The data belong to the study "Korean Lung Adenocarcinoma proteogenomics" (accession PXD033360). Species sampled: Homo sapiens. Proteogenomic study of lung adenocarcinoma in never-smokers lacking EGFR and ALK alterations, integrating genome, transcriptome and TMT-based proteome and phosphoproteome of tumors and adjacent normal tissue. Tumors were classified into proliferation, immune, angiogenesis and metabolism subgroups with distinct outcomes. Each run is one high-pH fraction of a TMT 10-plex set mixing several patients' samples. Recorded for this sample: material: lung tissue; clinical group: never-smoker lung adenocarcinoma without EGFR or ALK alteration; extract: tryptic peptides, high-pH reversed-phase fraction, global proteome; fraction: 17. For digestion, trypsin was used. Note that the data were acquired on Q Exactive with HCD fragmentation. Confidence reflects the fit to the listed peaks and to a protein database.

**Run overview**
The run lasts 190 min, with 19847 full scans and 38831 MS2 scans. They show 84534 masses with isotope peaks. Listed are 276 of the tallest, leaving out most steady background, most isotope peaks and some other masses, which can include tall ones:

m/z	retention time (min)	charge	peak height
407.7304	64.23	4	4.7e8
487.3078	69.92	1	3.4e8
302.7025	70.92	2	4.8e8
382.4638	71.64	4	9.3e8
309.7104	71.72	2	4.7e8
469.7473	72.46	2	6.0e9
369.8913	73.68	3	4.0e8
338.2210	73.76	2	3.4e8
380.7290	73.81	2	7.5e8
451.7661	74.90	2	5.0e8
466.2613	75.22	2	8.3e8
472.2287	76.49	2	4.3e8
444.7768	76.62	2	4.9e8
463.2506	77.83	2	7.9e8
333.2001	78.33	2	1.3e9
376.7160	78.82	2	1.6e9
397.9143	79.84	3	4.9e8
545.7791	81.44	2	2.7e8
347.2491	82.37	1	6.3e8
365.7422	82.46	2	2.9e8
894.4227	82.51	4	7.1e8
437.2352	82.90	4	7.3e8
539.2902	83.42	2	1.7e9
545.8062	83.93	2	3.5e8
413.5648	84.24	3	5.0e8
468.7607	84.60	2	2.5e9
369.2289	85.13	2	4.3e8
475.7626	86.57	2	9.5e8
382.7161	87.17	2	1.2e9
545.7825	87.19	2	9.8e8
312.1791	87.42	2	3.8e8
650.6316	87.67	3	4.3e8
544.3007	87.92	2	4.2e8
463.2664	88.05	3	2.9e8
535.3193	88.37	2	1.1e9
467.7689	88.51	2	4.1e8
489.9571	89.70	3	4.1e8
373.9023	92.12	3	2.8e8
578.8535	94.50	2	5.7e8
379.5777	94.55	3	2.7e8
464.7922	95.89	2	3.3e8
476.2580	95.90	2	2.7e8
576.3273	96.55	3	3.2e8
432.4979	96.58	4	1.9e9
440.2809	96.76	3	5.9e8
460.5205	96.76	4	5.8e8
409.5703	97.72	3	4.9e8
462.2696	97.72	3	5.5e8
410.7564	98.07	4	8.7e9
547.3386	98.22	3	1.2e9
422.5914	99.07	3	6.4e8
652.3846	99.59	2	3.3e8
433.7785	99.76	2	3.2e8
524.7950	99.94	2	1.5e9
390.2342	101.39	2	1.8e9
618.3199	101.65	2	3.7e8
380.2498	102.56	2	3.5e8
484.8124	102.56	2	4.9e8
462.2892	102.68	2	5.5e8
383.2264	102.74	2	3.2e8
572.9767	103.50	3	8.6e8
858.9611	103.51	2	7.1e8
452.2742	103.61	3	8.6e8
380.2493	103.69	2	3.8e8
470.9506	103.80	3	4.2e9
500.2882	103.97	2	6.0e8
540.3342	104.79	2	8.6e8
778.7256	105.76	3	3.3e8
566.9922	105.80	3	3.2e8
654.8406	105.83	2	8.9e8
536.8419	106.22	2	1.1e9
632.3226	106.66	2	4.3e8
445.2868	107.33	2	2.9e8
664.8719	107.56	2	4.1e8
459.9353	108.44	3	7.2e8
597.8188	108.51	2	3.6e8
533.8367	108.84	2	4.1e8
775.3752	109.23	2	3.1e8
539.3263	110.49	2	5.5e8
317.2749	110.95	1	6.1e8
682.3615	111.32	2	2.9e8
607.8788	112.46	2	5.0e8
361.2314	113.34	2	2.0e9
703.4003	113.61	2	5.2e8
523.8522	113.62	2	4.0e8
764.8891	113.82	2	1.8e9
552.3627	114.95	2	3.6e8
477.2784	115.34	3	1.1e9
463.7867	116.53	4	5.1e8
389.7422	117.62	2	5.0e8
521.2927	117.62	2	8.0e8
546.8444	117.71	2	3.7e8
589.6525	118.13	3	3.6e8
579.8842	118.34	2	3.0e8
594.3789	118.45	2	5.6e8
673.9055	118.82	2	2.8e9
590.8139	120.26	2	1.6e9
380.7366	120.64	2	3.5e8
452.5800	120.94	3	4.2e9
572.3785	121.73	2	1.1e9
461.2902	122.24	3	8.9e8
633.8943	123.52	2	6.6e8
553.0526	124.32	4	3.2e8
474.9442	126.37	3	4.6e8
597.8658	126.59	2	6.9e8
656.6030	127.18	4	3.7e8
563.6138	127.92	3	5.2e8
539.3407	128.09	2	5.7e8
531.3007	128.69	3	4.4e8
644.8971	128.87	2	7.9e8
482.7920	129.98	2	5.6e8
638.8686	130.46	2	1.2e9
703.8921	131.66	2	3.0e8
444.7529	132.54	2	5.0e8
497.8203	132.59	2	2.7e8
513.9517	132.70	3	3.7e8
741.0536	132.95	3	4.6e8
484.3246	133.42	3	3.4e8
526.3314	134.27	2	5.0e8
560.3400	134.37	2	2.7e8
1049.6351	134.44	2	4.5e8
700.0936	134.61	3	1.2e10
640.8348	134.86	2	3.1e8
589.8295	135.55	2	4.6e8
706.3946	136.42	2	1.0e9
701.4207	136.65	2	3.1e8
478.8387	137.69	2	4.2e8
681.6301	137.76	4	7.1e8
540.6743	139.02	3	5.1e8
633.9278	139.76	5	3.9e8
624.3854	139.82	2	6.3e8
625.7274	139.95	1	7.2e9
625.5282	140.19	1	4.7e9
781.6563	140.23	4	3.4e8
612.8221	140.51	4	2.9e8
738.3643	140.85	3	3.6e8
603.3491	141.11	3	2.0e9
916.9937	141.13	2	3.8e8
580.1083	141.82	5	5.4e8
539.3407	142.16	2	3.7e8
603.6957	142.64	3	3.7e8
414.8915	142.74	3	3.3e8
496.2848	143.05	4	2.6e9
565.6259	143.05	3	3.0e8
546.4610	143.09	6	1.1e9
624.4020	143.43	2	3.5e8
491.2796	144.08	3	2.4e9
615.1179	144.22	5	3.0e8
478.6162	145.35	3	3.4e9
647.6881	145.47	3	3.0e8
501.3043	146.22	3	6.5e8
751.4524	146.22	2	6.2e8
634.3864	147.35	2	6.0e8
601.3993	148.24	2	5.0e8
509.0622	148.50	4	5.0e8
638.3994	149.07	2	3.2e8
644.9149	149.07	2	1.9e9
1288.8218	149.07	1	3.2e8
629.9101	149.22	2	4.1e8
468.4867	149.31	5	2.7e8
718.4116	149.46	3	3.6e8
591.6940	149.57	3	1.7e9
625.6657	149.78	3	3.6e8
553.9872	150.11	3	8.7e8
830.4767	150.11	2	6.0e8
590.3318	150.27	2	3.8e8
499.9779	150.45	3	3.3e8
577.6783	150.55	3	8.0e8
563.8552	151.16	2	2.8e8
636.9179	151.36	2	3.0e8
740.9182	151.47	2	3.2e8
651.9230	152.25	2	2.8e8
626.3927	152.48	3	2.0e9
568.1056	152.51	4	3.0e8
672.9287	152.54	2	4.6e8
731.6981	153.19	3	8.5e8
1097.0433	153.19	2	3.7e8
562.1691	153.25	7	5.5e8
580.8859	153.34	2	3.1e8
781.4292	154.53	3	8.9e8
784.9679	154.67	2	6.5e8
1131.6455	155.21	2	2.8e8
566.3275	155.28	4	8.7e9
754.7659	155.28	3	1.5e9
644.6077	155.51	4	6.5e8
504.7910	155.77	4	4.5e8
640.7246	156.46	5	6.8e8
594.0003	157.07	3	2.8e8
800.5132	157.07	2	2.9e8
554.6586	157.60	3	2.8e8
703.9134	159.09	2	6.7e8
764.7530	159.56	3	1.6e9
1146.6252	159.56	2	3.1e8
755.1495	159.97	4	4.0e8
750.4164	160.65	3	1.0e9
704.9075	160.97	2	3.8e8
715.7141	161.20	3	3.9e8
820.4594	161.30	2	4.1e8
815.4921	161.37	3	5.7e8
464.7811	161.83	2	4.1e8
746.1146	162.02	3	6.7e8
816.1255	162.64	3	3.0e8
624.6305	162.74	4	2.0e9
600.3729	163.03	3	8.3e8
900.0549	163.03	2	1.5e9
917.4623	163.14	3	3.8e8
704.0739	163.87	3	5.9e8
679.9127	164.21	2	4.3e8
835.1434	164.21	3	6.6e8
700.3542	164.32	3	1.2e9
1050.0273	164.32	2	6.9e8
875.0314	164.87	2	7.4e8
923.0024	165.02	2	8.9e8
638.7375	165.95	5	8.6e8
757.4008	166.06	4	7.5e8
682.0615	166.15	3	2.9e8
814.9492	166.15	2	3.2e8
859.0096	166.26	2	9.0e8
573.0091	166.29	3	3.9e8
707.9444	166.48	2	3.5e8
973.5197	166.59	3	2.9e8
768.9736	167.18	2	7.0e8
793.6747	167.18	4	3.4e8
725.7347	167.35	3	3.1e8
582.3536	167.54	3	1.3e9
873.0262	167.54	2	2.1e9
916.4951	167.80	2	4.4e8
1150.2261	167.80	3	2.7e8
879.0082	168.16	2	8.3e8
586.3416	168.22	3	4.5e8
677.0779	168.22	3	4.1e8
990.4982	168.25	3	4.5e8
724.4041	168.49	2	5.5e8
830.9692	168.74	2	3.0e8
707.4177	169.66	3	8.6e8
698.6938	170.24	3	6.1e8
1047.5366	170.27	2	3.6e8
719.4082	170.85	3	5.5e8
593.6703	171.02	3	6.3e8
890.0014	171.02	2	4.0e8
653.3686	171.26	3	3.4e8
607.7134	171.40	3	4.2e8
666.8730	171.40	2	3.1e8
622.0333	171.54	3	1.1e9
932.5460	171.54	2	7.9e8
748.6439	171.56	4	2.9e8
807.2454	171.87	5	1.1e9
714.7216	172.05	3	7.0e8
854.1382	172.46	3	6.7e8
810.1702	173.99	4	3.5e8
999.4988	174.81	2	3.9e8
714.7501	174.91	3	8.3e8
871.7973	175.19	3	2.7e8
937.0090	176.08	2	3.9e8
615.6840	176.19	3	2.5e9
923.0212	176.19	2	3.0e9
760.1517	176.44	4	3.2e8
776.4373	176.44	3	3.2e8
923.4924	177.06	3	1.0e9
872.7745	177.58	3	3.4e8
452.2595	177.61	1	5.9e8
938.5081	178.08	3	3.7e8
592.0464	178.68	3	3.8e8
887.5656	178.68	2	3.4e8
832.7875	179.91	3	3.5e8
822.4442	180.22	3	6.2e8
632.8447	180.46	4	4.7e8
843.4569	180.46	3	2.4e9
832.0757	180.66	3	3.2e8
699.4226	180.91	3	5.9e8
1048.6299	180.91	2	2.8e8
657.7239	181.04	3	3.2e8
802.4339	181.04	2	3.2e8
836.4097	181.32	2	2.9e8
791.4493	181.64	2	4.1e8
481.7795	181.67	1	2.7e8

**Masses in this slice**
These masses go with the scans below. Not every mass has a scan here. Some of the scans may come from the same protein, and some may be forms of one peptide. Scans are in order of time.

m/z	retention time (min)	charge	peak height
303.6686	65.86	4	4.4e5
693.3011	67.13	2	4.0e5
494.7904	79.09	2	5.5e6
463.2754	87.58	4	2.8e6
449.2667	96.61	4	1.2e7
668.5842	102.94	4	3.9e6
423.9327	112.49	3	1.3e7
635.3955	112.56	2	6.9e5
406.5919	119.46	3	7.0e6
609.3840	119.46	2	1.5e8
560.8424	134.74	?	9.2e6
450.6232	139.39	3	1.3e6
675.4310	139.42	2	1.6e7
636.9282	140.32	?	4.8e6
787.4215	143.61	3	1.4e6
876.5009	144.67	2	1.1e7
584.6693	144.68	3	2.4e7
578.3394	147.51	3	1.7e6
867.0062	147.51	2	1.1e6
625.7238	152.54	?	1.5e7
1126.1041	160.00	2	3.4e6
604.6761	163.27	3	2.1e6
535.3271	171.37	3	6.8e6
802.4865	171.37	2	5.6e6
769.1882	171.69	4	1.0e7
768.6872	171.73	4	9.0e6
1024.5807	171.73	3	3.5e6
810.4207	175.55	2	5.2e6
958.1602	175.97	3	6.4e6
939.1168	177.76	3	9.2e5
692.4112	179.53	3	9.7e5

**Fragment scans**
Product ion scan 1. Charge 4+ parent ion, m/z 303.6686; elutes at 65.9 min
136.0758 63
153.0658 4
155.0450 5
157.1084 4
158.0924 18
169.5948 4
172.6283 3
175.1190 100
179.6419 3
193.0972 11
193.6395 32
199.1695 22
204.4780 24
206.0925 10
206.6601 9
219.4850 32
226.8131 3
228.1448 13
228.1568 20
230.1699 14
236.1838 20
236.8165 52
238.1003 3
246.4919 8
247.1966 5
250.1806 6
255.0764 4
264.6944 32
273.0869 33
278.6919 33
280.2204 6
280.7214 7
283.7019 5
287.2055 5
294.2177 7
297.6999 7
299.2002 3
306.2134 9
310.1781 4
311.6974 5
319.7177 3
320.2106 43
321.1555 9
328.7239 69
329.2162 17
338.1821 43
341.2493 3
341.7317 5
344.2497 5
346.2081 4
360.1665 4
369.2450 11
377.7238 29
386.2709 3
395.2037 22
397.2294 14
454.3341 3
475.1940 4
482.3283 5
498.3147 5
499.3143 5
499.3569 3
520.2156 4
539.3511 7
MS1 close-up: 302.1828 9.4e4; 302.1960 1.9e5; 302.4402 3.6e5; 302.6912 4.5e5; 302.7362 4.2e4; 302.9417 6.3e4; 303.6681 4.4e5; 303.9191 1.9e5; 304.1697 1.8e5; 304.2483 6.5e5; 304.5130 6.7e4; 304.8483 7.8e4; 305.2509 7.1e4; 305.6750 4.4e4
Best hit: (tmt)-RIQSC(cam)YR
How sure: 15%
Runners-up: (tmt)-RLQSC(cam)YR 10%; another sequence or form 75%
From: Plexin-A1 (PLXNA1, Q9UIW2) (or a close relative), if the peptide is right
Peak assignments (top candidate): y1 (175.1190) | immonium Y (136.0758) | y2 (338.1821) | b1++ (193.6395) | y1-NH3 (158.0924) | intact tag (230.1699) | y2-NH3 (321.1555) | b2++ (250.1806) | b2-NH3 (482.3283) | y2++ (169.5948) | y1-H2O (157.1084) | b2 (499.3569) | b1 (386.2709)

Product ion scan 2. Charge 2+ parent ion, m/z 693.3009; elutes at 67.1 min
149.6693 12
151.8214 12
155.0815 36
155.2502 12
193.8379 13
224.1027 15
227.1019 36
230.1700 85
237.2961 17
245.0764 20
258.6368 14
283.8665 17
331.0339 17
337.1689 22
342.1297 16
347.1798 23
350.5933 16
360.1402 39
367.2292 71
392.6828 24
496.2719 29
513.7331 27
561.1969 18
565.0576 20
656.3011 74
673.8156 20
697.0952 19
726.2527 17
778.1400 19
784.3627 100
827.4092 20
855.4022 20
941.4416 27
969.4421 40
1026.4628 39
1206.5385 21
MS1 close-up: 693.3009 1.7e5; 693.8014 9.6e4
Best hit: (tmt)-HEC(cam)QANGPED
How sure: 99%
From: Destrin (DSTN, P60981)
Peak assignments: b4 (784.3627) | intact tag (230.1700) | b3 (656.3011) | b1 (367.2292) | b6 (969.4421) | b7 (1026.4628) | y3 (360.1402) | internal GP (155.0815) | internal PE (227.1019) | b2 (496.2719) | b7++ (513.7331) | a6 (941.4416) | y2-H2O (245.0764) | a5 (827.4092) | b5 (855.4022) | y3-H2O (342.1297)

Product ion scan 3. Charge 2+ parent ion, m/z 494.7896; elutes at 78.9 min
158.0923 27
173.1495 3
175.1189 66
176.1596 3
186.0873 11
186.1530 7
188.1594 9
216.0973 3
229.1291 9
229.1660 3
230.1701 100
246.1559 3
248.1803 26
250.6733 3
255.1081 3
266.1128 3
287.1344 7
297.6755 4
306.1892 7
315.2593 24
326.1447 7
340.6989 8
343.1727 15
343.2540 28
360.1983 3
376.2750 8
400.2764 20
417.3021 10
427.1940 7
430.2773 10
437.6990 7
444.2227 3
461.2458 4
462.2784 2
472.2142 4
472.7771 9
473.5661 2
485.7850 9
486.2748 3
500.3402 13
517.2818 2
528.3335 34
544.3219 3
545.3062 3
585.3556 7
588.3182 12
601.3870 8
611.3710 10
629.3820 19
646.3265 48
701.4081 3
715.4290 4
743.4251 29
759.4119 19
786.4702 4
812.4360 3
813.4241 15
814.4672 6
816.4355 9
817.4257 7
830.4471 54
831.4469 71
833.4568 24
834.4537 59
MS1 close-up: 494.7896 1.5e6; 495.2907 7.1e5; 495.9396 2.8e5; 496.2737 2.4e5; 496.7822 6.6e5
Best hit: (tmt)-IGQTNAR
How sure: 99%
From: Carboxypeptidase D (CPD, O75976)
Peak assignments: intact tag (230.1701) | y1 (175.1189) | y6 (646.3265) | b3 (528.3335) | b5 (743.4251) | b1 (343.2540) | y1-NH3 (158.0923) | a1 (315.2593) | b2 (400.2764) | b4 (629.3820) | y3-NH3 (343.1727) | a3 (500.3402) | b4-H2O (611.3710) | y2-NH3 (229.1291) | prec-H2O++ (485.7850) | a4 (601.3870) | internal GQT (287.1344) | b6 (814.4672) | y4 (461.2458) | a5 (715.4290) | a6 (786.4702) | y2 (246.1559) | y3 (360.1983) | y4-NH3 (444.2227) | prec-NH3++ (486.2748)

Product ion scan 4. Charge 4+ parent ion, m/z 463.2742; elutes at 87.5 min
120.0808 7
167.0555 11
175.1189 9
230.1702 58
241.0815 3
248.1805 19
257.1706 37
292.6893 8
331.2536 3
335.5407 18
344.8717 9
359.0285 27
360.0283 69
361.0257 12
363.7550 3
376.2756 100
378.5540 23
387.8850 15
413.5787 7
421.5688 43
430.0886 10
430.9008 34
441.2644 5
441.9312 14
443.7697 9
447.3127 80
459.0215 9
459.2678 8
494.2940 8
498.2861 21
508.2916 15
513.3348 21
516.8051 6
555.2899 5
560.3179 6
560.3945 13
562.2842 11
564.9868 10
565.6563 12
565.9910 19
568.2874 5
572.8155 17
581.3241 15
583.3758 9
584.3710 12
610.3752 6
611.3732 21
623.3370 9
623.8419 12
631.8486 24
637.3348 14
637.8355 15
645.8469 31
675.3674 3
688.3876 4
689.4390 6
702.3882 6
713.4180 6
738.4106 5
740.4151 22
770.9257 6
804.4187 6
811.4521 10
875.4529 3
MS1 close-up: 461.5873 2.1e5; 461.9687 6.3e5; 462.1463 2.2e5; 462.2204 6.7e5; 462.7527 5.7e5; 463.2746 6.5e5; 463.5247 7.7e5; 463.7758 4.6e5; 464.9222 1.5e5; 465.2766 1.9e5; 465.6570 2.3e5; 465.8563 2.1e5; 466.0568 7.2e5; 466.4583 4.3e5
Best hit: (tmt)-RK(tmt)C(cam)EEEIAK(tmt)
How sure: 95%
From: Kinesin-1 heavy chain (KIF5B, P33176)
Peak assignments: y1 (376.2756) | y2 (447.3127) | intact tag (230.1702) | b6+++ (430.9008) | b6++ (645.8469) | b5-NH3++ (572.8155) | b5+++ (387.8850) | b6-NH3++ isotope (637.8355) | b5++ (581.3241) | b4-NH3++ (508.2916) | b6-NH3++ (637.3348) | y3 (560.3945) | b4+++ (344.8717) | b3-NH3++ (443.7697) | prec-NH3++++ (459.0215) | prec-NH3++++ isotope (459.2678) | b7++ (702.3882) | b4++ (516.8051) | y4 (689.4390) | b2-NH3++ (363.7550)

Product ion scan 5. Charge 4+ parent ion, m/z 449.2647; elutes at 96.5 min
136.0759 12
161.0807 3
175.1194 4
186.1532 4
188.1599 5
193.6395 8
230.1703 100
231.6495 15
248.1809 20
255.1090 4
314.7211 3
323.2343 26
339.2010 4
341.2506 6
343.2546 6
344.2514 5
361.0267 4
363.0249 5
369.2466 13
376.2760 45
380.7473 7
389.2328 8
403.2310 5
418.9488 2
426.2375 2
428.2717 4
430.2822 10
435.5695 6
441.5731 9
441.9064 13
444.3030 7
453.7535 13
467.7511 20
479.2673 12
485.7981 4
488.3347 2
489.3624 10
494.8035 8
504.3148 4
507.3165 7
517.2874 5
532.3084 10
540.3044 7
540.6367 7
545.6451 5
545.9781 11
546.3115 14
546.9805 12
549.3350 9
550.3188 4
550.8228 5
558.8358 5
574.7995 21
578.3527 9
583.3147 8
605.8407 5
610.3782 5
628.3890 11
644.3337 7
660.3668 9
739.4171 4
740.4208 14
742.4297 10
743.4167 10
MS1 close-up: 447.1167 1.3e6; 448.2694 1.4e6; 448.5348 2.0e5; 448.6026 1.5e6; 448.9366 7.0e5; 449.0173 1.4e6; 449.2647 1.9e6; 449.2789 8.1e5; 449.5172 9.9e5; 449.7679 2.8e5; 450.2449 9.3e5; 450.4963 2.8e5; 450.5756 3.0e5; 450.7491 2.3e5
Best hit: (tmt)-RYQQEVDRIK(tmt) with an M+1 precursor
How sure: 99%
From: Kinesin-1 heavy chain (KIF5B, P33176) (or a close relative)
Peak assignments: intact tag (230.1703) | y1 (376.2760) | y3++ (323.2343) | b7++ (574.7995) | b5++ (467.7511) | immonium Y (136.0759) | y2 (489.3624) | y5++ (430.2822) | b2-NH3 (532.3084) | b2 (549.3350) | b3-NH3 (660.3668) | y6++ (494.8035) | b1++ (193.6395) | y4++ (380.7473) | b8-NH3++ (644.3337) | b8+++ (435.5695) | b4++ (403.2310) | b6++ (517.2874) | y7++ (558.8358) | y7-NH3++ isotope (550.8228) | y7-NH3++ (550.3188) | y6-H2O++ (485.7981) | b3++ (339.2010) | y3-NH3++ (314.7211)

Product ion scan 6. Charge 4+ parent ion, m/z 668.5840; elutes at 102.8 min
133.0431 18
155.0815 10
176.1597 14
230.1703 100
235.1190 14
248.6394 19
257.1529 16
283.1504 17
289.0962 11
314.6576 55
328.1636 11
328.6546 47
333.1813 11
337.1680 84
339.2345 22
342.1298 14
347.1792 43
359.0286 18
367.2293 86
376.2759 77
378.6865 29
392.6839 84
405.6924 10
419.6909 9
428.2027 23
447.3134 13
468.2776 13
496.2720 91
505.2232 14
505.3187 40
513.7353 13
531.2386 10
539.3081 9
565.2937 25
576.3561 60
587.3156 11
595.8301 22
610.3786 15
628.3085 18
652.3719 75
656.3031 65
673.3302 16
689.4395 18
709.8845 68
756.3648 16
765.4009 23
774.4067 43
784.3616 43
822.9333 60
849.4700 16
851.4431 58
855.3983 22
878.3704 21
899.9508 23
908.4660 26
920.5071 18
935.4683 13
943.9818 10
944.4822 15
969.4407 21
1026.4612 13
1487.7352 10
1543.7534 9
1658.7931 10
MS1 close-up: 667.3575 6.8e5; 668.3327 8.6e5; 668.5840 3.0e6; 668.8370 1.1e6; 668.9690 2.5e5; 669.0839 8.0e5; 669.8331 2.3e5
Best hit: (tmt)-HEC(cam)QANGPEDLNRAC(cam)IAEK(tmt) with an M+1 precursor
How sure: 99%
From: Destrin (DSTN, P60981)
Peak assignments: intact tag (230.1703) | b2 (496.2720) | b1 (367.2293) | b4++ (392.6839) | y1 (376.2759) | y9++ (652.3719) | y10++ (709.8845) | b3 (656.3031) | y3 (576.3561) | y12++ (822.9333) | y13++ (851.4431) | b3++ (328.6546) | b4 (784.3616) | y11++ (774.4067) | y2 (505.3187) | y14++ (908.4660) | y14-NH3++ (899.9508) | y11-H2O++ (765.4009) | b5++ (428.2027) | b5 (855.3983) | y8++ (595.8301) | a1 (339.2345) | b6 (969.4407) | b2++ (248.6394) | y4 (689.4395) | y6 (920.5071) | a3 (628.3085) | immonium C(cam) (133.0431) | y5 (849.4700) | a4 (756.3648) | y15++ isotope (944.4822) | internal PED (342.1298) | b7-NH3++ (505.2232) | b7 (1026.4612) | b7++ (513.7353) | y15-NH3++ (935.4683) | a2 (468.2776) | y8-NH3++ (587.3156) | internal C(cam)Q (289.0962) | internal GP (155.0815) | y15++ (943.9818) | b5-NH3++ (419.6909)

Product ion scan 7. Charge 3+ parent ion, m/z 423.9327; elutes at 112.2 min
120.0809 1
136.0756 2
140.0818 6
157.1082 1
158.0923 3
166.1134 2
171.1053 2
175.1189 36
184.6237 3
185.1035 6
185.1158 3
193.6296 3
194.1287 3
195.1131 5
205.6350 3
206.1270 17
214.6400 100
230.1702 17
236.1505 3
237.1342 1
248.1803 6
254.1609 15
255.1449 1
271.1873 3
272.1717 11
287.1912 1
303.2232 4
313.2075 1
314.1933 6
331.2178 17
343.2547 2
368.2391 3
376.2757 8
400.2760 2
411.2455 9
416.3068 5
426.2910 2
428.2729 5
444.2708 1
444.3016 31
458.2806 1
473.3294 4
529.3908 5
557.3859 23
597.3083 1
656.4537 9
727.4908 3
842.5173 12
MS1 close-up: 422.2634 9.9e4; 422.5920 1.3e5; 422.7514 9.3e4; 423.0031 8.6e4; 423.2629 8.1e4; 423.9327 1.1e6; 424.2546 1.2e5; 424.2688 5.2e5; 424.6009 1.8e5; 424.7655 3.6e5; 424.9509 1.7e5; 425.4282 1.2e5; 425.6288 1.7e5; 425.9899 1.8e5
Best hit: (tmt)-TLLVADPRR
How sure: 99%
From: Small ribosomal subunit protein uS9 (RPS16, P62249)
Peak assignments: y3++ (214.6400) | y1 (175.1189) | b2 (444.3016) | b3 (557.3859) | b1 (331.2178) | y3-NH3++ (206.1270) | intact tag (230.1702) | internal PR (254.1609) | b6 (842.5173) | b4 (656.4537) | y3-NH3 (411.2455) | y2-NH3 (314.1933) | y3 (428.2729) | a2 (416.3068) | a3 (529.3908) | a1 (303.2232) | y1-NH3 (158.0923) | b5 (727.4908) | y2++ (166.1134) | b2-H2O (426.2910) | y2-H2O (313.2075) | y1-H2O (157.1082) | y5-NH3 (597.3083)

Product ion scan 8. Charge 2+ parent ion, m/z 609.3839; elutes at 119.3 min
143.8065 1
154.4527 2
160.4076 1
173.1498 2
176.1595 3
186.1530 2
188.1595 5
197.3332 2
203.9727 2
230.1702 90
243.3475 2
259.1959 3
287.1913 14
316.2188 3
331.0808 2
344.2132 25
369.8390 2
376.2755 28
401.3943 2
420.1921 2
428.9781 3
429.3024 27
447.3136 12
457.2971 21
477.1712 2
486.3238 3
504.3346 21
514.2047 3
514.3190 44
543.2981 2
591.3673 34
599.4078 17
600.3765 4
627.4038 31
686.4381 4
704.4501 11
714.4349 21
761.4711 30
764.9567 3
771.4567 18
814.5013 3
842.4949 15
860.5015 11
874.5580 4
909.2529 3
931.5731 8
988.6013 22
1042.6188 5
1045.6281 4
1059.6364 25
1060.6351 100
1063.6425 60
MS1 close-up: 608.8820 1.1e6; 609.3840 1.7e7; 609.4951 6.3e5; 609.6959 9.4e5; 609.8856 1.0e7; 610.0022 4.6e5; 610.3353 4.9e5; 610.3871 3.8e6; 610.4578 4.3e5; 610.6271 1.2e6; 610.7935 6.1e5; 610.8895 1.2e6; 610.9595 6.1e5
Best hit: (tmt)-GGLGLSGAK(tmt)
How sure: 99%
From: Cytochrome b-c1 complex subunit 2, mitochondrial (UQCRC2, P22695)
Peak assignments: intact tag (230.1702) | b4 (514.3190) | y4 (591.3673) | b5 (627.4038) | y6 (761.4711) | y1 (376.2755) | a3 (429.3024) | b2 (344.2132) | b3 (457.2971) | y3 (504.3346) | b6 (714.4349) | b7 (771.4567) | a5 (599.4078) | b8 (842.4949) | b1 (287.1913) | y2 (447.3136) | y5 (704.4501) | y8 (931.5731) | y5-H2O (686.4381) | y7 (874.5580) | prec-H2O++ (600.3765) | a1 (259.1959) | a2 (316.2188) | y3-H2O (486.3238) | a8 (814.5013)

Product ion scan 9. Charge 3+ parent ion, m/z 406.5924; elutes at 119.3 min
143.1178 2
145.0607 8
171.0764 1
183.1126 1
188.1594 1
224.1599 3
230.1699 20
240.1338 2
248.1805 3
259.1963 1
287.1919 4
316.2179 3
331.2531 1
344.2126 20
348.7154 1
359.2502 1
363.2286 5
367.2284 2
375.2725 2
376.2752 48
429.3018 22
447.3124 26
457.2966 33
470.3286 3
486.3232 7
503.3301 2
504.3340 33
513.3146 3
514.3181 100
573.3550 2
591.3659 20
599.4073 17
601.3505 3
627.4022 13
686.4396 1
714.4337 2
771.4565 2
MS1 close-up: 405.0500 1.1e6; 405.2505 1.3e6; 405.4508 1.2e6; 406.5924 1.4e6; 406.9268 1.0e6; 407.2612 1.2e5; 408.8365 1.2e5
Same neutral mass as scan 8, in a different charge state and at about the same time. The peaks in common include that scan's b4, b5, b6, b7, y1, y2, y3 and y4.
Best hit: (tmt)-GGLGLSGAK(tmt)
How sure: 99%
From: Cytochrome b-c1 complex subunit 2, mitochondrial (UQCRC2, P22695)
Peak assignments: b4 (514.3181) | y1 (376.2752) | b3 (457.2966) | y3 (504.3340) | y2 (447.3124) | a3 (429.3018) | y4 (591.3659) | b2 (344.2126) | intact tag (230.1699) | a5 (599.4073) | b5 (627.4022) | internal SG (145.0607) | y3-H2O (486.3232) | b1 (287.1919) | a2 (316.2179) | y2++ (224.1599) | y4-H2O (573.3550) | b6 (714.4337) | b7 (771.4565) | y5-H2O (686.4396) | y1-NH3 (359.2502) | a1 (259.1963)

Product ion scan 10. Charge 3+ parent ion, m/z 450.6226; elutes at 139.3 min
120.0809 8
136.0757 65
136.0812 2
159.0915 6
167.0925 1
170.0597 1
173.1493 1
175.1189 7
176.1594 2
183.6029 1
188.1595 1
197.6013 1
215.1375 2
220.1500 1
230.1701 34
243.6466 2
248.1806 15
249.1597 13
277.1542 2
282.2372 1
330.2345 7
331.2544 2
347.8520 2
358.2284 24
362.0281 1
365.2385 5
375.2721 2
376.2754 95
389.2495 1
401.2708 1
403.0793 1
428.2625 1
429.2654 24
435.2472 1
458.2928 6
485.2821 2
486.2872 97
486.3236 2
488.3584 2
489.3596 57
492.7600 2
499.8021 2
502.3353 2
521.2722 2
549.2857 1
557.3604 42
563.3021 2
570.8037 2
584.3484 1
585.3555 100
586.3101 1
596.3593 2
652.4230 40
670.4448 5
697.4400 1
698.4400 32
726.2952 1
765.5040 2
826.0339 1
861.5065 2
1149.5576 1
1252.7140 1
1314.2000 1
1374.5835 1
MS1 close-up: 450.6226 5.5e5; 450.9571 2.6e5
Best hit: (tmt)-QAGVIYLK(tmt)
How sure: 99%
From: Importin-7 (IPO7, O95373)
Peak assignments: b4 (585.3555) | b3 (486.2872) | y1 (376.2754) | immonium Y (136.0757) | y2 (489.3596) | a4 (557.3604) | y3 (652.4230) | intact tag (230.1701) | b5 (698.4400) | b2 (429.2654) | b1 (358.2284) | internal IY-CO (249.1597) | a1 (330.2345) | a3 (458.2928) | a5 (670.4448) | b6 (861.5065) | y4 (765.5040) | internal IY (277.1542) | a2 (401.2708)

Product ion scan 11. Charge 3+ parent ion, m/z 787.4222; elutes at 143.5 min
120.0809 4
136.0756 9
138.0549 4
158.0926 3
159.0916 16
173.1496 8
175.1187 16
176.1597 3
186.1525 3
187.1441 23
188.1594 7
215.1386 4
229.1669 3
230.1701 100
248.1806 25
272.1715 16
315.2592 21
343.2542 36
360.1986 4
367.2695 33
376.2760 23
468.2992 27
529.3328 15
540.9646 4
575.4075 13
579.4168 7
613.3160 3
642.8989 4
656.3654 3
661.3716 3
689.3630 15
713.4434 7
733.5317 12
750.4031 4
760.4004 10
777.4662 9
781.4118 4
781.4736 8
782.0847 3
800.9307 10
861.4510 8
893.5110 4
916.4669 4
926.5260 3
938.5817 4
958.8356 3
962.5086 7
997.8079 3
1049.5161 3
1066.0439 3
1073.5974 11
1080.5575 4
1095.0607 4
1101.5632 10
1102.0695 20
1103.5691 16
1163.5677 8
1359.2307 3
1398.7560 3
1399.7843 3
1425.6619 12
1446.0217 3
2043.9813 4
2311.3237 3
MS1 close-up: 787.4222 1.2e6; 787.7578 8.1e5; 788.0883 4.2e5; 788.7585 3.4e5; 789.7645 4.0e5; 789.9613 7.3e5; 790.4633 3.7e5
Best hit: (tmt)-LWC(cam)ATTSNFDSDK(tmt)K(tmt)
How sure: 99%
From: Matrix metalloproteinase-9 (MMP9, P14780)
Peak assignments: intact tag (230.1701) | b1 (343.2542) | y2++ (367.2695) | y4++ (468.2992) | y1 (376.2760) | a1 (315.2592) | immonium W (159.0916) | b2 (529.3328) | b3 (689.3630) | y2 (733.5317) | b10 (1425.6619) | y10++ (800.9307) | b4 (760.4004) | b8 (1163.5677) | b5 (861.4510) | immonium F (120.0809) | y12++ (916.4669) | y9++ (750.4031) | prec-H2O+++ (781.4118) | y8 (1398.7560) | a3 (661.3716) | b7 (1049.5161) | y7++ (656.3654)

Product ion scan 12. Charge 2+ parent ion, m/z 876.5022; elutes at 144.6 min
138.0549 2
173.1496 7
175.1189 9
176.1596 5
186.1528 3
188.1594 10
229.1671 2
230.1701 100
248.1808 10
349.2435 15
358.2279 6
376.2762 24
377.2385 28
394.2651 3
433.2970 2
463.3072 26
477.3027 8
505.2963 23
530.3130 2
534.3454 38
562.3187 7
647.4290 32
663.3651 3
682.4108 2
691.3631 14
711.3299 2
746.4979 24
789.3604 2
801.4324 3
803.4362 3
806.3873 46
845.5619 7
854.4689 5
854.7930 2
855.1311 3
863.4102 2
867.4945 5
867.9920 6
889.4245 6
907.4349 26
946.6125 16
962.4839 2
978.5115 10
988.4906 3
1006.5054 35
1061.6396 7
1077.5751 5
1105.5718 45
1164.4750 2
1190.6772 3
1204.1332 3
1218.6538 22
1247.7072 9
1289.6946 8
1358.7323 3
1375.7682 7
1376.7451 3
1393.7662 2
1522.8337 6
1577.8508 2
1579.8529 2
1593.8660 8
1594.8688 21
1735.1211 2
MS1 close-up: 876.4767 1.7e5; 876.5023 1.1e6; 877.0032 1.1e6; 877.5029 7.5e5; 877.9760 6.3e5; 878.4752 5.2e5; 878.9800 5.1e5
Best hit: (tmt)-FQGEDTVVIASK(tmt)
How sure: 99%
From: Kinesin-1 heavy chain (KIF5B, P33176)
Peak assignments: intact tag (230.1701) | b5 (806.3873) | b8 (1105.5718) | y3 (534.3454) | b7 (1006.5054) | y4 (647.4290) | b1 (377.2385) | y2 (463.3072) | b6 (907.4349) | y5 (746.4979) | y1 (376.2762) | b2 (505.2963) | b9 (1218.6538) | y7 (946.6125) | a1 (349.2435) | b4 (691.3631) | a7 (978.5115) | y10 (1247.7072) | b10 (1289.6946) | a2 (477.3027) | y11 (1375.7682) | y8 (1061.6396) | b3 (562.3187) | y6 (845.5619) | prec-NH3++ (867.9920) | b6-H2O (889.4245) | a8 (1077.5751) | prec-H2O++ (867.4945) | y9 (1190.6772) | b7-H2O (988.4906) | a4 (663.3651) | b5-NH3 (789.3604)

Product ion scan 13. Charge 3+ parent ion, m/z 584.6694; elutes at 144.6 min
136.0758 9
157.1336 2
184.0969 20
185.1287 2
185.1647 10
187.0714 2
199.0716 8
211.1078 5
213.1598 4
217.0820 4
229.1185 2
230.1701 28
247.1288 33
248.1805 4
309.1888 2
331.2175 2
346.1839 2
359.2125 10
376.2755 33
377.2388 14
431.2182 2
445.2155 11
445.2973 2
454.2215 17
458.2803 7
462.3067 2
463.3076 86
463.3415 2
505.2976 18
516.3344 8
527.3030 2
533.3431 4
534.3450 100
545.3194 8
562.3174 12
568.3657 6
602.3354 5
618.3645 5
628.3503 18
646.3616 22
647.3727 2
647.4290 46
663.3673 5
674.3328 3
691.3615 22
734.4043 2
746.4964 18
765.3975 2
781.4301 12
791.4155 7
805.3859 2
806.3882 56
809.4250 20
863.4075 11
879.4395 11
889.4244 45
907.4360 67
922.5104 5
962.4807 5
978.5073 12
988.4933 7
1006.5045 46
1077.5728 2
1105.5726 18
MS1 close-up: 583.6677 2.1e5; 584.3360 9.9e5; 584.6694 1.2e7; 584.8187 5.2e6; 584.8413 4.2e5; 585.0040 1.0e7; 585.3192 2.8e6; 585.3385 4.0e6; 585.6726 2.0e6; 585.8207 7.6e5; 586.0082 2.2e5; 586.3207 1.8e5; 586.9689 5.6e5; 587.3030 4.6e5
Same neutral mass as scan 12, at another charge and at about the same time. The peaks in common include scan 12's b6, b7, b8, y1, y2, y3, y4 and y5.
Best hit: (tmt)-FQGEDTVVIASK(tmt)
How sure: 99%
From: Kinesin-1 heavy chain (KIF5B, P33176)
Peak assignments: y3 (534.3450) | y2 (463.3076) | b6 (907.4360) | b5 (806.3882) | b7 (1006.5045) | y4 (647.4290) | b6-H2O (889.4244) | y1 (376.2755) | intact tag (230.1701) | b4 (691.3615) | y5 (746.4964) | b2 (505.2976) | b8 (1105.5726) | b1 (377.2388) | a7 (978.5073) | b3 (562.3174) | a6 (879.4395) | internal VI-CO (185.1647) | y3-H2O (516.3344) | internal DT-H2O (199.0716) | b7-H2O (988.4933) | a4 (663.3673) | internal VI (213.1598) | internal DT (217.0820) | b4-NH3 (674.3328) | internal GE (187.0714) | internal IA (185.1287) | internal IA-CO (157.1336) | a8 (1077.5728) | y2-H2O (445.2973)

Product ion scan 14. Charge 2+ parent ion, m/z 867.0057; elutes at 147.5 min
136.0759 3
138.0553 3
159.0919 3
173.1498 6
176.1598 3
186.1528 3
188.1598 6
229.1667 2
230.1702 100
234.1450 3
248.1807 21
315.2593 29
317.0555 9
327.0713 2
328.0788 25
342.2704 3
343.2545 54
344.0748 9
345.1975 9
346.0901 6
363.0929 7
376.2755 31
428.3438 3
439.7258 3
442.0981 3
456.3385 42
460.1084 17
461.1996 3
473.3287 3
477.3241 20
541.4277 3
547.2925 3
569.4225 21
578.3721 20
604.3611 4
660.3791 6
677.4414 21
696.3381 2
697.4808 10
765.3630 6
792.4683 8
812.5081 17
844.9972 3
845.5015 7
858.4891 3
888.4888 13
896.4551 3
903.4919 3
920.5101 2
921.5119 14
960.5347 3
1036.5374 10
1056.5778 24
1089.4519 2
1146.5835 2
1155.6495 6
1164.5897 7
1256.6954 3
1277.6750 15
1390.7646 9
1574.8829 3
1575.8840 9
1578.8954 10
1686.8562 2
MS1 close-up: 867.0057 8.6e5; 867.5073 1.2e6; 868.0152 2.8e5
Best hit: (tmt)-IILQDEDVTTK(tmt)
How sure: 99%
From: Plexin-A1 (PLXNA1, Q9UIW2) (or a close relative)
Peak assignments: intact tag (230.1702) | b1 (343.2545) | b2 (456.3385) | y1 (376.2755) | a1 (315.2593) | b7 (1056.5778) | y4 (677.4414) | b3 (569.4225) | y2 (477.3241) | y3 (578.3721) | b5 (812.5081) | y9 (1277.6750) | y6 (921.5119) | y7 (1036.5374) | b4 (697.4808) | y10 (1390.7646) | y5 (792.4683) | y8 (1164.5897) | b8 (1155.6495) | prec-NH3++ (858.4891) | y6-H2O (903.4919) | a3 (541.4277) | b9 (1256.6954) | a2 (428.3438) | y8-H2O (1146.5835)

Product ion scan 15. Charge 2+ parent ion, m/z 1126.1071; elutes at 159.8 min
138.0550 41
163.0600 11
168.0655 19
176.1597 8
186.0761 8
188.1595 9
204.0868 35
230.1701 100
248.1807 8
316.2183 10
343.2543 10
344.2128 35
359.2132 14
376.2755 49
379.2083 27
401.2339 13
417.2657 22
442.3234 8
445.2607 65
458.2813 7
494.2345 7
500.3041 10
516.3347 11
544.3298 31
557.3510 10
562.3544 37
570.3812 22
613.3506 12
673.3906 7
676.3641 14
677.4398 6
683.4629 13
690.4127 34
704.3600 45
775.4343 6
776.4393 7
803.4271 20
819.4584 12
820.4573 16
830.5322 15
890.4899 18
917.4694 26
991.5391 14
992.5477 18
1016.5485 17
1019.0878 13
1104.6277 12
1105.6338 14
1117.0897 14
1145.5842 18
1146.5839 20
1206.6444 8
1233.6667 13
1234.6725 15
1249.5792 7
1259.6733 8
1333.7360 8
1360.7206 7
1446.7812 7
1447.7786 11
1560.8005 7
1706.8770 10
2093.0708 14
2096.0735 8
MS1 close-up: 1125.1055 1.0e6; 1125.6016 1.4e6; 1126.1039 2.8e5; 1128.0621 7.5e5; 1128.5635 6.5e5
Best hit: (tmt)-NTVC(cam)VNVELTAEQWK(tmt) with an M+2 precursor
How sure: 99%
From: Kinesin-1 heavy chain (KIF5B, P33176)
Peak assignments: intact tag (230.1701) | b2 (445.2607) | y1 (376.2755) | b4 (704.3600) | y2 (562.3544) | b1 (344.2128) | y3 (690.4127) | b3 (544.3298) | b6 (917.4694) | a2 (417.2657) | b8 isotope (1146.5839) | b5 (803.4271) | y5 (890.4899) | b8 (1145.5842) | y6 isotope (992.5477) | y4 isotope (820.4573) | y8 isotope (1234.6725) | a4 (676.3641) | y6 (991.5391) | y7 isotope (1105.6338) | y8 (1233.6667) | y4 (819.4584) | y7 (1104.6277) | a3 (516.3347) | y10 isotope (1447.7786) | a1 (316.2183) | a5 isotope (776.4393) | y10 (1446.7812) | y3-NH3 (673.3906) | a5 (775.4343)

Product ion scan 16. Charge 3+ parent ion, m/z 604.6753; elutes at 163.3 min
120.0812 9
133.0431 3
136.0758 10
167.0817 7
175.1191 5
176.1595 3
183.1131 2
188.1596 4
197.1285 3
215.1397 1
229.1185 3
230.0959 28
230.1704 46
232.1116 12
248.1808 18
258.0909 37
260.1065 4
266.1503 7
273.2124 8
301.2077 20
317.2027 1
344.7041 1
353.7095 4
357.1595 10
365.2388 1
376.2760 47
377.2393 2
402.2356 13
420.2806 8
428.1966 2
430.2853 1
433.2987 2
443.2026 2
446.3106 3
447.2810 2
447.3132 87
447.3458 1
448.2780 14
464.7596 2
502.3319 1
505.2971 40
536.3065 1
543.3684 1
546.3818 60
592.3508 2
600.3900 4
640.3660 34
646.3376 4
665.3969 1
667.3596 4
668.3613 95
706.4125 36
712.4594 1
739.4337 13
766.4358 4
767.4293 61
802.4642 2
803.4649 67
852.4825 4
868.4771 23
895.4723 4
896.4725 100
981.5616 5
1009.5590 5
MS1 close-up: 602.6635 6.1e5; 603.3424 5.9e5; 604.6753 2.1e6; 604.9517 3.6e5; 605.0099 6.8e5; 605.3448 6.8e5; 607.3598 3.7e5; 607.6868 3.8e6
Best hit: (tmt)-AFGYVEIPC(cam)VAK(tmt)
How sure: 99%
From: Phosphopantothenoylcysteine decarboxylase (PPCDC, Q96CD2)
Peak assignments: b6 (896.4725) | b4 (668.3613) | y2 (447.3132) | y5 (803.4649) | b5 (767.4293) | y3 (546.3818) | y1 (376.2760) | intact tag (230.1704) | b3 (505.2971) | internal PC(cam) (258.0909) | y4 (706.4125) | a4 (640.3660) | internal PC(cam)-CO (230.0959) | a6 (868.4771) | b1 (301.2077) | b2 (448.2780) | a5 (739.4337) | y5++ (402.2356) | internal C(cam)V-CO (232.1116) | immonium Y (136.0758) | internal PC(cam)V (357.1595) | immonium F (120.0812) | a2 (420.2806) | a1 (273.2124) | b7 (1009.5590) | a7 (981.5616) | internal C(cam)V (260.1065) | y4++ (353.7095) | immonium C(cam) (133.0431) | internal VE (229.1185) | internal PC(cam)VA (428.1966) | y2-NH3 (430.2853)

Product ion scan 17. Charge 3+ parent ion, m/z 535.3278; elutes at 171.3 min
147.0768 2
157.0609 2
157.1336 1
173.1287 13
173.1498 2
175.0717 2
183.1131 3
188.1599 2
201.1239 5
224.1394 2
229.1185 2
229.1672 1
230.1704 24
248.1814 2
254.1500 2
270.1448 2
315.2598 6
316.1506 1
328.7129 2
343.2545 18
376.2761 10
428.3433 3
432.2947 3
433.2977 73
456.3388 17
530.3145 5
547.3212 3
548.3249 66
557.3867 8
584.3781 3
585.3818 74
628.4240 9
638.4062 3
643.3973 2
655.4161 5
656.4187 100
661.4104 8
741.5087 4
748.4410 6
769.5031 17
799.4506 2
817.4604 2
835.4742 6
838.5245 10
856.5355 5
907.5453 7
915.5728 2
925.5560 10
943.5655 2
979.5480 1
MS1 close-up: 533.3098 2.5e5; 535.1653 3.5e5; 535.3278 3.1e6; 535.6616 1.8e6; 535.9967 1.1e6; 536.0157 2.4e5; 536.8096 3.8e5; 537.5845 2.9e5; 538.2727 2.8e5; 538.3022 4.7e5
Best hit: (tmt)-LLEAISSLDGK(tmt)
How sure: 99%
From: U3 small nucleolar RNA-associated protein 14 homolog A (UTP14A, Q9BVJ6)
Peak assignments: b4 (656.4187) | b3 (585.3818) | y2 (433.2977) | y3 (548.3249) | intact tag (230.1704) | b1 (343.2545) | b5 (769.5031) | b2 (456.3388) | internal IS-CO (173.1287) | b6-H2O (838.5245) | b7-H2O (925.5560) | y1 (376.2761) | a4 (628.4240) | y4 (661.4104) | a3 (557.3867) | y5 (748.4410) | y6 (835.4742) | a1 (315.2598) | b6 (856.5355) | y3-H2O (530.3145) | internal IS (201.1239) | a5 (741.5087) | internal IS-H2O (183.1131) | a2 (428.3433) | b4-H2O (638.4062) | internal LD (229.1185) | internal SS-CO (147.0768) | internal SS-H2O (157.0609) | b7 (943.5655) | y4-H2O (643.3973) | a7 (915.5728) | internal SS (175.0717) | y6-H2O (817.4604) | internal SLD (316.1506)

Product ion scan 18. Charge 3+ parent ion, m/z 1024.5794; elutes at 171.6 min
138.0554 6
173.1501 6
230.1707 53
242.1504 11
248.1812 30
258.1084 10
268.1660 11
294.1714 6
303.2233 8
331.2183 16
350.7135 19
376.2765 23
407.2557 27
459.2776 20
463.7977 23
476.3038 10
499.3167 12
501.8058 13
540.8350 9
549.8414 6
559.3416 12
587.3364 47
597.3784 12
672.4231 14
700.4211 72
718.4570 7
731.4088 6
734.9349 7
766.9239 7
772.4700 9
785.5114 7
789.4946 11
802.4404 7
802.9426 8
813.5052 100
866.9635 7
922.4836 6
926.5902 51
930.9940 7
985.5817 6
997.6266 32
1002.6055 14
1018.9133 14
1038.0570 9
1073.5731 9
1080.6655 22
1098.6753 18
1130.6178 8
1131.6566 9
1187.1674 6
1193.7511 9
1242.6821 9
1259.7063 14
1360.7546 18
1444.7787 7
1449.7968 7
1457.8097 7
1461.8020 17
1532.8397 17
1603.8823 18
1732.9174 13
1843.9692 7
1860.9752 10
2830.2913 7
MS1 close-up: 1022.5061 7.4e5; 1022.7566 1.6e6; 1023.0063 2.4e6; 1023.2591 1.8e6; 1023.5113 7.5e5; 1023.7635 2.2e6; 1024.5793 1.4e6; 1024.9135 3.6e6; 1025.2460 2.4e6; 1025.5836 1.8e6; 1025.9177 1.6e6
Best hit: (tmt)-TQQLLLATLQEAATTQENVAWRK(tmt)
How sure: 99%
From: Ubiquinol-cytochrome-c reductase complex assembly factor 3 (UQCC3, Q6UW78)
Peak assignments: b5 (813.5052) | b4 (700.4211) | intact tag (230.1707) | b6 (926.5902) | b3 (587.3364) | b7 (997.6266) | y1 (376.2765) | b8-H2O (1080.6655) | b2 (459.2776) | b8 (1098.6753) | y12 (1603.8823) | y9 (1360.7546) | y10 (1461.8020) | y11 (1532.8397) | b1 (331.2183) | y6 (1002.6055) | prec-NH3+++ (1018.9133) | y8 (1259.7063) | a4 (672.4231) | y6++ (501.8058) | y13 (1732.9174) | a3 (559.3416) | internal QL (242.1504) | y4 (789.4946) | y14 (1860.9752) | internal QE (258.1084) | y4-NH3 (772.4700) | y8-NH3 (1242.6821) | b9-H2O (1193.7511) | y7 (1131.6566) | y16++ (1038.0570) | y17++ (1073.5731) | a1 (303.2233) | y12++ isotope (802.9426) | y14++ (930.9940) | y12++ (802.4404) | y3 (718.4570) | a5 (785.5114) | y13++ (866.9635) | y10-NH3 (1444.7787) | y11++ (766.9239) | y6-NH3 (985.5817) | y14-NH3++ (922.4836) | y10++ (731.4088)

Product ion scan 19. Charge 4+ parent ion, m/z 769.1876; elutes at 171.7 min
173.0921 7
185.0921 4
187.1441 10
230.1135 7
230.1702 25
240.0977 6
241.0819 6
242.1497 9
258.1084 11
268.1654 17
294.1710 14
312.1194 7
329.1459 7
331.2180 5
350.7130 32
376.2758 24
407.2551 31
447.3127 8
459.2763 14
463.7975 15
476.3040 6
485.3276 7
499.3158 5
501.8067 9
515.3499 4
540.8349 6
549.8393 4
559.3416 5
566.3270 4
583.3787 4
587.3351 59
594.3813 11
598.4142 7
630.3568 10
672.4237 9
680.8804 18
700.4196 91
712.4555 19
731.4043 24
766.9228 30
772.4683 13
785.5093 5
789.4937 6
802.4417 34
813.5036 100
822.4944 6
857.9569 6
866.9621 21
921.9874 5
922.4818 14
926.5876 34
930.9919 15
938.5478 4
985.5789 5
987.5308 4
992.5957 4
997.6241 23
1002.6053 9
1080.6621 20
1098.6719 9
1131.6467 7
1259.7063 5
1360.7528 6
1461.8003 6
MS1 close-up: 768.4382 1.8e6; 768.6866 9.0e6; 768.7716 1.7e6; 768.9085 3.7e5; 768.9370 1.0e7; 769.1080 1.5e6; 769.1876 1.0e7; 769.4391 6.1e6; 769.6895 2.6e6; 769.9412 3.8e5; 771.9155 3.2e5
Best hit: (tmt)-TQQLLLATLQEAATTQENVAWRK(tmt) with an M+2 precursor
How sure: 99%
From: Ubiquinol-cytochrome-c reductase complex assembly factor 3 (UQCC3, Q6UW78)
Peak assignments: b5 (813.5036) | b4 (700.4196) | b3 (587.3351) | y12++ (802.4417) | b6 (926.5876) | y11++ (766.9228) | intact tag (230.1702) | y10++ (731.4043) | y1 (376.2758) | b7 (997.6241) | y13++ (866.9621) | b8-H2O (1080.6621) | y9++ (680.8804) | y14++ (930.9919) | b2 (459.2763) | y14-NH3++ (922.4818) | y4-NH3 (772.4683) | internal QE (258.1084) | y8++ (630.3568) | b8 (1098.6719) | internal QL (242.1497) | y6++ (501.8067) | a4 (672.4237) | y6 (1002.6053) | y7 (1131.6467) | internal QEA (329.1459) | internal AT (173.0921) | internal TQ (230.1135) | y4 (789.4937) | y13-H2O++ (857.9569) | y10 (1461.8003) | y9 (1360.7528) | internal QE-H2O (240.0977) | a3 (559.3416) | a5 (785.5093) | y8 (1259.7063) | y14-H2O++ (921.9874) | b1 (331.2180) | y6-NH3 (985.5789) | y2-NH3 (515.3499) | y15++ (987.5308) | y7++ (566.3270)

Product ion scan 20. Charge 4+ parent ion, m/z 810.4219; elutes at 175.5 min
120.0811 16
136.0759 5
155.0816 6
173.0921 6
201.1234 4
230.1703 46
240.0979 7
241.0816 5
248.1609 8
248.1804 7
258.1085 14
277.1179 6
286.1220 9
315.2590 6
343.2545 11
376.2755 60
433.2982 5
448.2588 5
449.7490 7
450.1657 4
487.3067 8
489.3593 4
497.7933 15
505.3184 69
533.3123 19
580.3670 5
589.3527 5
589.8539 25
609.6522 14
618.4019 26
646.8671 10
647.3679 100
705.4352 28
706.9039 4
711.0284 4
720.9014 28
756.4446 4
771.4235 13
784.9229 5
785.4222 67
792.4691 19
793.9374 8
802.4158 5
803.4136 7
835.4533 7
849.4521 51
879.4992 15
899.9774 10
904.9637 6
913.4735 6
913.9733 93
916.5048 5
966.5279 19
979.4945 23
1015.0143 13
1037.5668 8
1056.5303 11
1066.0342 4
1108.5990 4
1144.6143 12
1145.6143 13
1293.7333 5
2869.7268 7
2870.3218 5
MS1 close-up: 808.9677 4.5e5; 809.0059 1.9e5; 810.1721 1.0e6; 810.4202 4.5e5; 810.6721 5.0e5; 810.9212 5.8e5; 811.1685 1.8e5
Best hit: no peptide assigned

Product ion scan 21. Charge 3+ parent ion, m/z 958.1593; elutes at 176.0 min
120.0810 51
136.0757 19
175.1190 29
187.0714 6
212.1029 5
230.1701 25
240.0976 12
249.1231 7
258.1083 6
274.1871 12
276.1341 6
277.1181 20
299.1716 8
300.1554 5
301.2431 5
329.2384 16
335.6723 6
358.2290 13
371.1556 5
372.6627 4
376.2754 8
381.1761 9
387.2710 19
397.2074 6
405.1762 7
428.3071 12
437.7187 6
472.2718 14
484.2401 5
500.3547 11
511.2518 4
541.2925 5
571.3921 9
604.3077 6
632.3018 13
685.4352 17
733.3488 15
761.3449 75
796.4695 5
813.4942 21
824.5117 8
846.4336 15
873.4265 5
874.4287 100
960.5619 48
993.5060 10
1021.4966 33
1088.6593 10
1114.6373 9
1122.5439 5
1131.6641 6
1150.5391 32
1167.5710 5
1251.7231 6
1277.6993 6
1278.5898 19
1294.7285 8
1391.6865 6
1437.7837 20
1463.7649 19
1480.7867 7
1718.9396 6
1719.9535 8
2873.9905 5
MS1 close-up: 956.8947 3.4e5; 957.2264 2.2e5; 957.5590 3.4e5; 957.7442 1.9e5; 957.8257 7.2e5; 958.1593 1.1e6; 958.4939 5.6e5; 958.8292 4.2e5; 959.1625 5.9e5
Best hit: unidentified

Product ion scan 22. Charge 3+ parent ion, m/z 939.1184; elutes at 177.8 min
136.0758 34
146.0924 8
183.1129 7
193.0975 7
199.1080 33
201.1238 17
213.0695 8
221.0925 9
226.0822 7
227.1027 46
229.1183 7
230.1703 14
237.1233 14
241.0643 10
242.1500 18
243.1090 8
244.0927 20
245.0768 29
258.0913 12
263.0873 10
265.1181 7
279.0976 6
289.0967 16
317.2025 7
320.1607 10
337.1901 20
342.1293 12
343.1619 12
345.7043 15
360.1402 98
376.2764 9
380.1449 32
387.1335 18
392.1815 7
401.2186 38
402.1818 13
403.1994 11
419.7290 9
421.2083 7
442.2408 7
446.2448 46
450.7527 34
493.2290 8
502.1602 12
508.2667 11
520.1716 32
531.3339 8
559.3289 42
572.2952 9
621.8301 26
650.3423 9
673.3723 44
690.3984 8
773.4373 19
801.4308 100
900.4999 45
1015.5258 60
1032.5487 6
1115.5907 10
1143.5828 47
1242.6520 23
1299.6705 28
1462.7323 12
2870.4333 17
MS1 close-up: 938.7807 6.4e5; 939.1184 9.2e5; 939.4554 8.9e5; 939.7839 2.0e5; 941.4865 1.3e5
Best hit: (tmt)-SELNQVDQVGYVTYDILQC(cam)PED with an M+1 precursor
How sure: 98%
From: Matrix metalloproteinase-9 (MMP9, P14780)
Peak assignments: b5 (801.4308) | y3 (360.1402) | b7 (1015.5258) | b8 (1143.5828) | internal PE (227.1027) | b2 (446.2448) | b6 (900.4999) | b4 (673.3723) | b3 (559.3289) | immonium Y (136.0758) | internal PE-CO (199.1080) | internal TYD (380.1449) | y4 (520.1716) | y2-H2O (245.0768) | b10 (1299.6705) | b9 (1242.6520) | internal DQ (244.0927) | a5 (773.4373) | internal C(cam)PE (387.1335) | internal LQ (242.1500) | internal VT (201.1238) | internal QC(cam) (289.0967) | intact tag (230.1703) | internal TY-CO (237.1233) | internal LQC(cam) (402.1818) | y4-H2O (502.1602) | y3-H2O (342.1293) | internal C(cam)P (258.0913) | internal QVD (343.1619) | b11 (1462.7323) | y2 (263.0873) | internal VGY (320.1607) | a8 (1115.5907) | internal GY (221.0925) | internal NQ (243.1090) | a3 (531.3339) | internal TYDI (493.2290) | internal YDI (392.1815) | internal GY-CO (193.0975) | internal VT-H2O (183.1129) | internal DI (229.1183) | internal TY (265.1181) | b1 (317.2025) | internal GYVT (421.2083) | internal YD (279.0976)

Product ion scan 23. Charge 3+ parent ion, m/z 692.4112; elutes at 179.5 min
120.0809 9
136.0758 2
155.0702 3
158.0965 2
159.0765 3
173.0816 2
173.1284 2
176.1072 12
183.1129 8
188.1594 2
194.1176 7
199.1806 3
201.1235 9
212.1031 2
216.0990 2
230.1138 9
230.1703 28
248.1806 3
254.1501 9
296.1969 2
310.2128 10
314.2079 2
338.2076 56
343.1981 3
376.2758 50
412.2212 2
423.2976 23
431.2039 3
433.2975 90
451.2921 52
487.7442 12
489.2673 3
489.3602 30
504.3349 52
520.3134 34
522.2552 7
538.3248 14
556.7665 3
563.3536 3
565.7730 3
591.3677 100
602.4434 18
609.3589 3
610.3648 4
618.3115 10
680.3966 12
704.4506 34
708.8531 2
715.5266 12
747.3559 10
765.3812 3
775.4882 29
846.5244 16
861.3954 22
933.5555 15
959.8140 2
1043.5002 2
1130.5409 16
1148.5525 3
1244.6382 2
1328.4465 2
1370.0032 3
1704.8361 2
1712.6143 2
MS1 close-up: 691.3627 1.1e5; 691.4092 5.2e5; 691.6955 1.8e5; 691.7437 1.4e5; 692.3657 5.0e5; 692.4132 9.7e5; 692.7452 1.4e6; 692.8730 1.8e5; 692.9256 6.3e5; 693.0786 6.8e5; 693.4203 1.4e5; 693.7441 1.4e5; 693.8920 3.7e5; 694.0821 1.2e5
Best hit: (tmt)-VC(cam)EENLSSLVLLLK(tmt)
How sure: 99%
From: ATP-dependent RNA helicase homolog DQX1 (DQX1, Q8TE96)
Peak assignments: y1 (376.2758) | y2 (489.3602) | intact tag (230.1703) | b5 (861.3954) | y3 (602.4434) | b8-H2O (1130.5409) | y4 (715.5266) | b3 (618.3115) | b4 (747.3559) | b8 (1148.5525) | b2 (489.2673) | b7-H2O (1043.5002)

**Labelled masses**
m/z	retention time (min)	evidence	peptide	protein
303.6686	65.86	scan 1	(tmt)-RIQSC(cam)YR (only a guess)	PLXNA1 (or a close relative), if the peptide is right
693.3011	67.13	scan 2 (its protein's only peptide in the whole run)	(tmt)-HEC(cam)QANGPED	DSTN (rests on one peptide)
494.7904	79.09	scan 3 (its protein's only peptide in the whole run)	(tmt)-IGQTNAR	CPD (rests on one peptide)
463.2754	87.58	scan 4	(tmt)-RK(tmt)C(cam)EEEIAK(tmt)	KIF5B
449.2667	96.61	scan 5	(tmt)-RYQQEVDRIK(tmt) with an M+1 precursor	KIF5B (or a close relative)
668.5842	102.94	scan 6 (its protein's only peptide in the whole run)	(tmt)-HEC(cam)QANGPEDLNRAC(cam)IAEK(tmt) with an M+1 precursor	DSTN (rests on one peptide)
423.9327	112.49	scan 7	(tmt)-TLLVADPRR	RPS16
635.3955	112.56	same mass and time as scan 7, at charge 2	(tmt)-TLLVADPRR	RPS16
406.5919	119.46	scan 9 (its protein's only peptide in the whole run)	(tmt)-GGLGLSGAK(tmt)	UQCRC2 (rests on one peptide)
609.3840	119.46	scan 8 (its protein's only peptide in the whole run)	(tmt)-GGLGLSGAK(tmt)	UQCRC2 (rests on one peptide)
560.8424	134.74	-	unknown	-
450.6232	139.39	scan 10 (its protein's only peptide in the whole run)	(tmt)-QAGVIYLK(tmt)	IPO7 (rests on one peptide)
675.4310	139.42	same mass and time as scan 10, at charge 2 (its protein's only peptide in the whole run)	(tmt)-QAGVIYLK(tmt)	IPO7 (rests on one peptide)
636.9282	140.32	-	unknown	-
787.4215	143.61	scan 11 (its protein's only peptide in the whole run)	(tmt)-LWC(cam)ATTSNFDSDK(tmt)K(tmt)	MMP9 (rests on one peptide)
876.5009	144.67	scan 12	(tmt)-FQGEDTVVIASK(tmt)	KIF5B
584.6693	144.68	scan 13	(tmt)-FQGEDTVVIASK(tmt)	KIF5B
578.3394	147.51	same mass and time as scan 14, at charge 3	(tmt)-IILQDEDVTTK(tmt)	PLXNA1 (or a close relative)
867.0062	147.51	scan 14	(tmt)-IILQDEDVTTK(tmt)	PLXNA1 (or a close relative)
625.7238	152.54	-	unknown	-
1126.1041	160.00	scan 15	(tmt)-NTVC(cam)VNVELTAEQWK(tmt) with an M+2 precursor	KIF5B
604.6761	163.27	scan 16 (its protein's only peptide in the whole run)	(tmt)-AFGYVEIPC(cam)VAK(tmt)	PPCDC (rests on one peptide)
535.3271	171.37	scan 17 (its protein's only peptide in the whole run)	(tmt)-LLEAISSLDGK(tmt)	UTP14A (rests on one peptide)
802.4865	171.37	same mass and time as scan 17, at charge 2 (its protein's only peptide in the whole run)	(tmt)-LLEAISSLDGK(tmt)	UTP14A (rests on one peptide)
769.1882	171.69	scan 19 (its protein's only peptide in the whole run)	(tmt)-TQQLLLATLQEAATTQENVAWRK(tmt) with an M+2 precursor	UQCC3 (rests on one peptide)
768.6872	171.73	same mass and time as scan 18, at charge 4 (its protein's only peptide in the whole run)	(tmt)-TQQLLLATLQEAATTQENVAWRK(tmt)	UQCC3 (rests on one peptide)
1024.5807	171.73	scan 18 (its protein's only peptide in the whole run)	(tmt)-TQQLLLATLQEAATTQENVAWRK(tmt)	UQCC3 (rests on one peptide)
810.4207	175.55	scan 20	unknown	-
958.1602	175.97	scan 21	unknown	-
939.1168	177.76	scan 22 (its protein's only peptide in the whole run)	(tmt)-SELNQVDQVGYVTYDILQC(cam)PED with an M+1 precursor	MMP9 (rests on one peptide)
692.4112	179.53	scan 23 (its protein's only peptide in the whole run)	(tmt)-VC(cam)EENLSSLVLLLK(tmt)	DQX1 (rests on one peptide)

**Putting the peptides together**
- Scans 2 and 6: 2 peptides of Destrin (DSTN, P60981). These scans cover residues 133-151 of its 165 residues.
- Scans 4, 5, 12, 13 and 15: 4 peptides of Kinesin-1 heavy chain (KIF5B, P33176). These scans cover residues 33-44, 327-341, 419-427 and 894-903 of its 963 residues. 1 of the peptides could also come from a close relative.
- Scans 11 and 22: 2 peptides of Matrix metalloproteinase-9 (MMP9, P14780). These scans cover residues 371-384 and 686-707 of its 707 residues.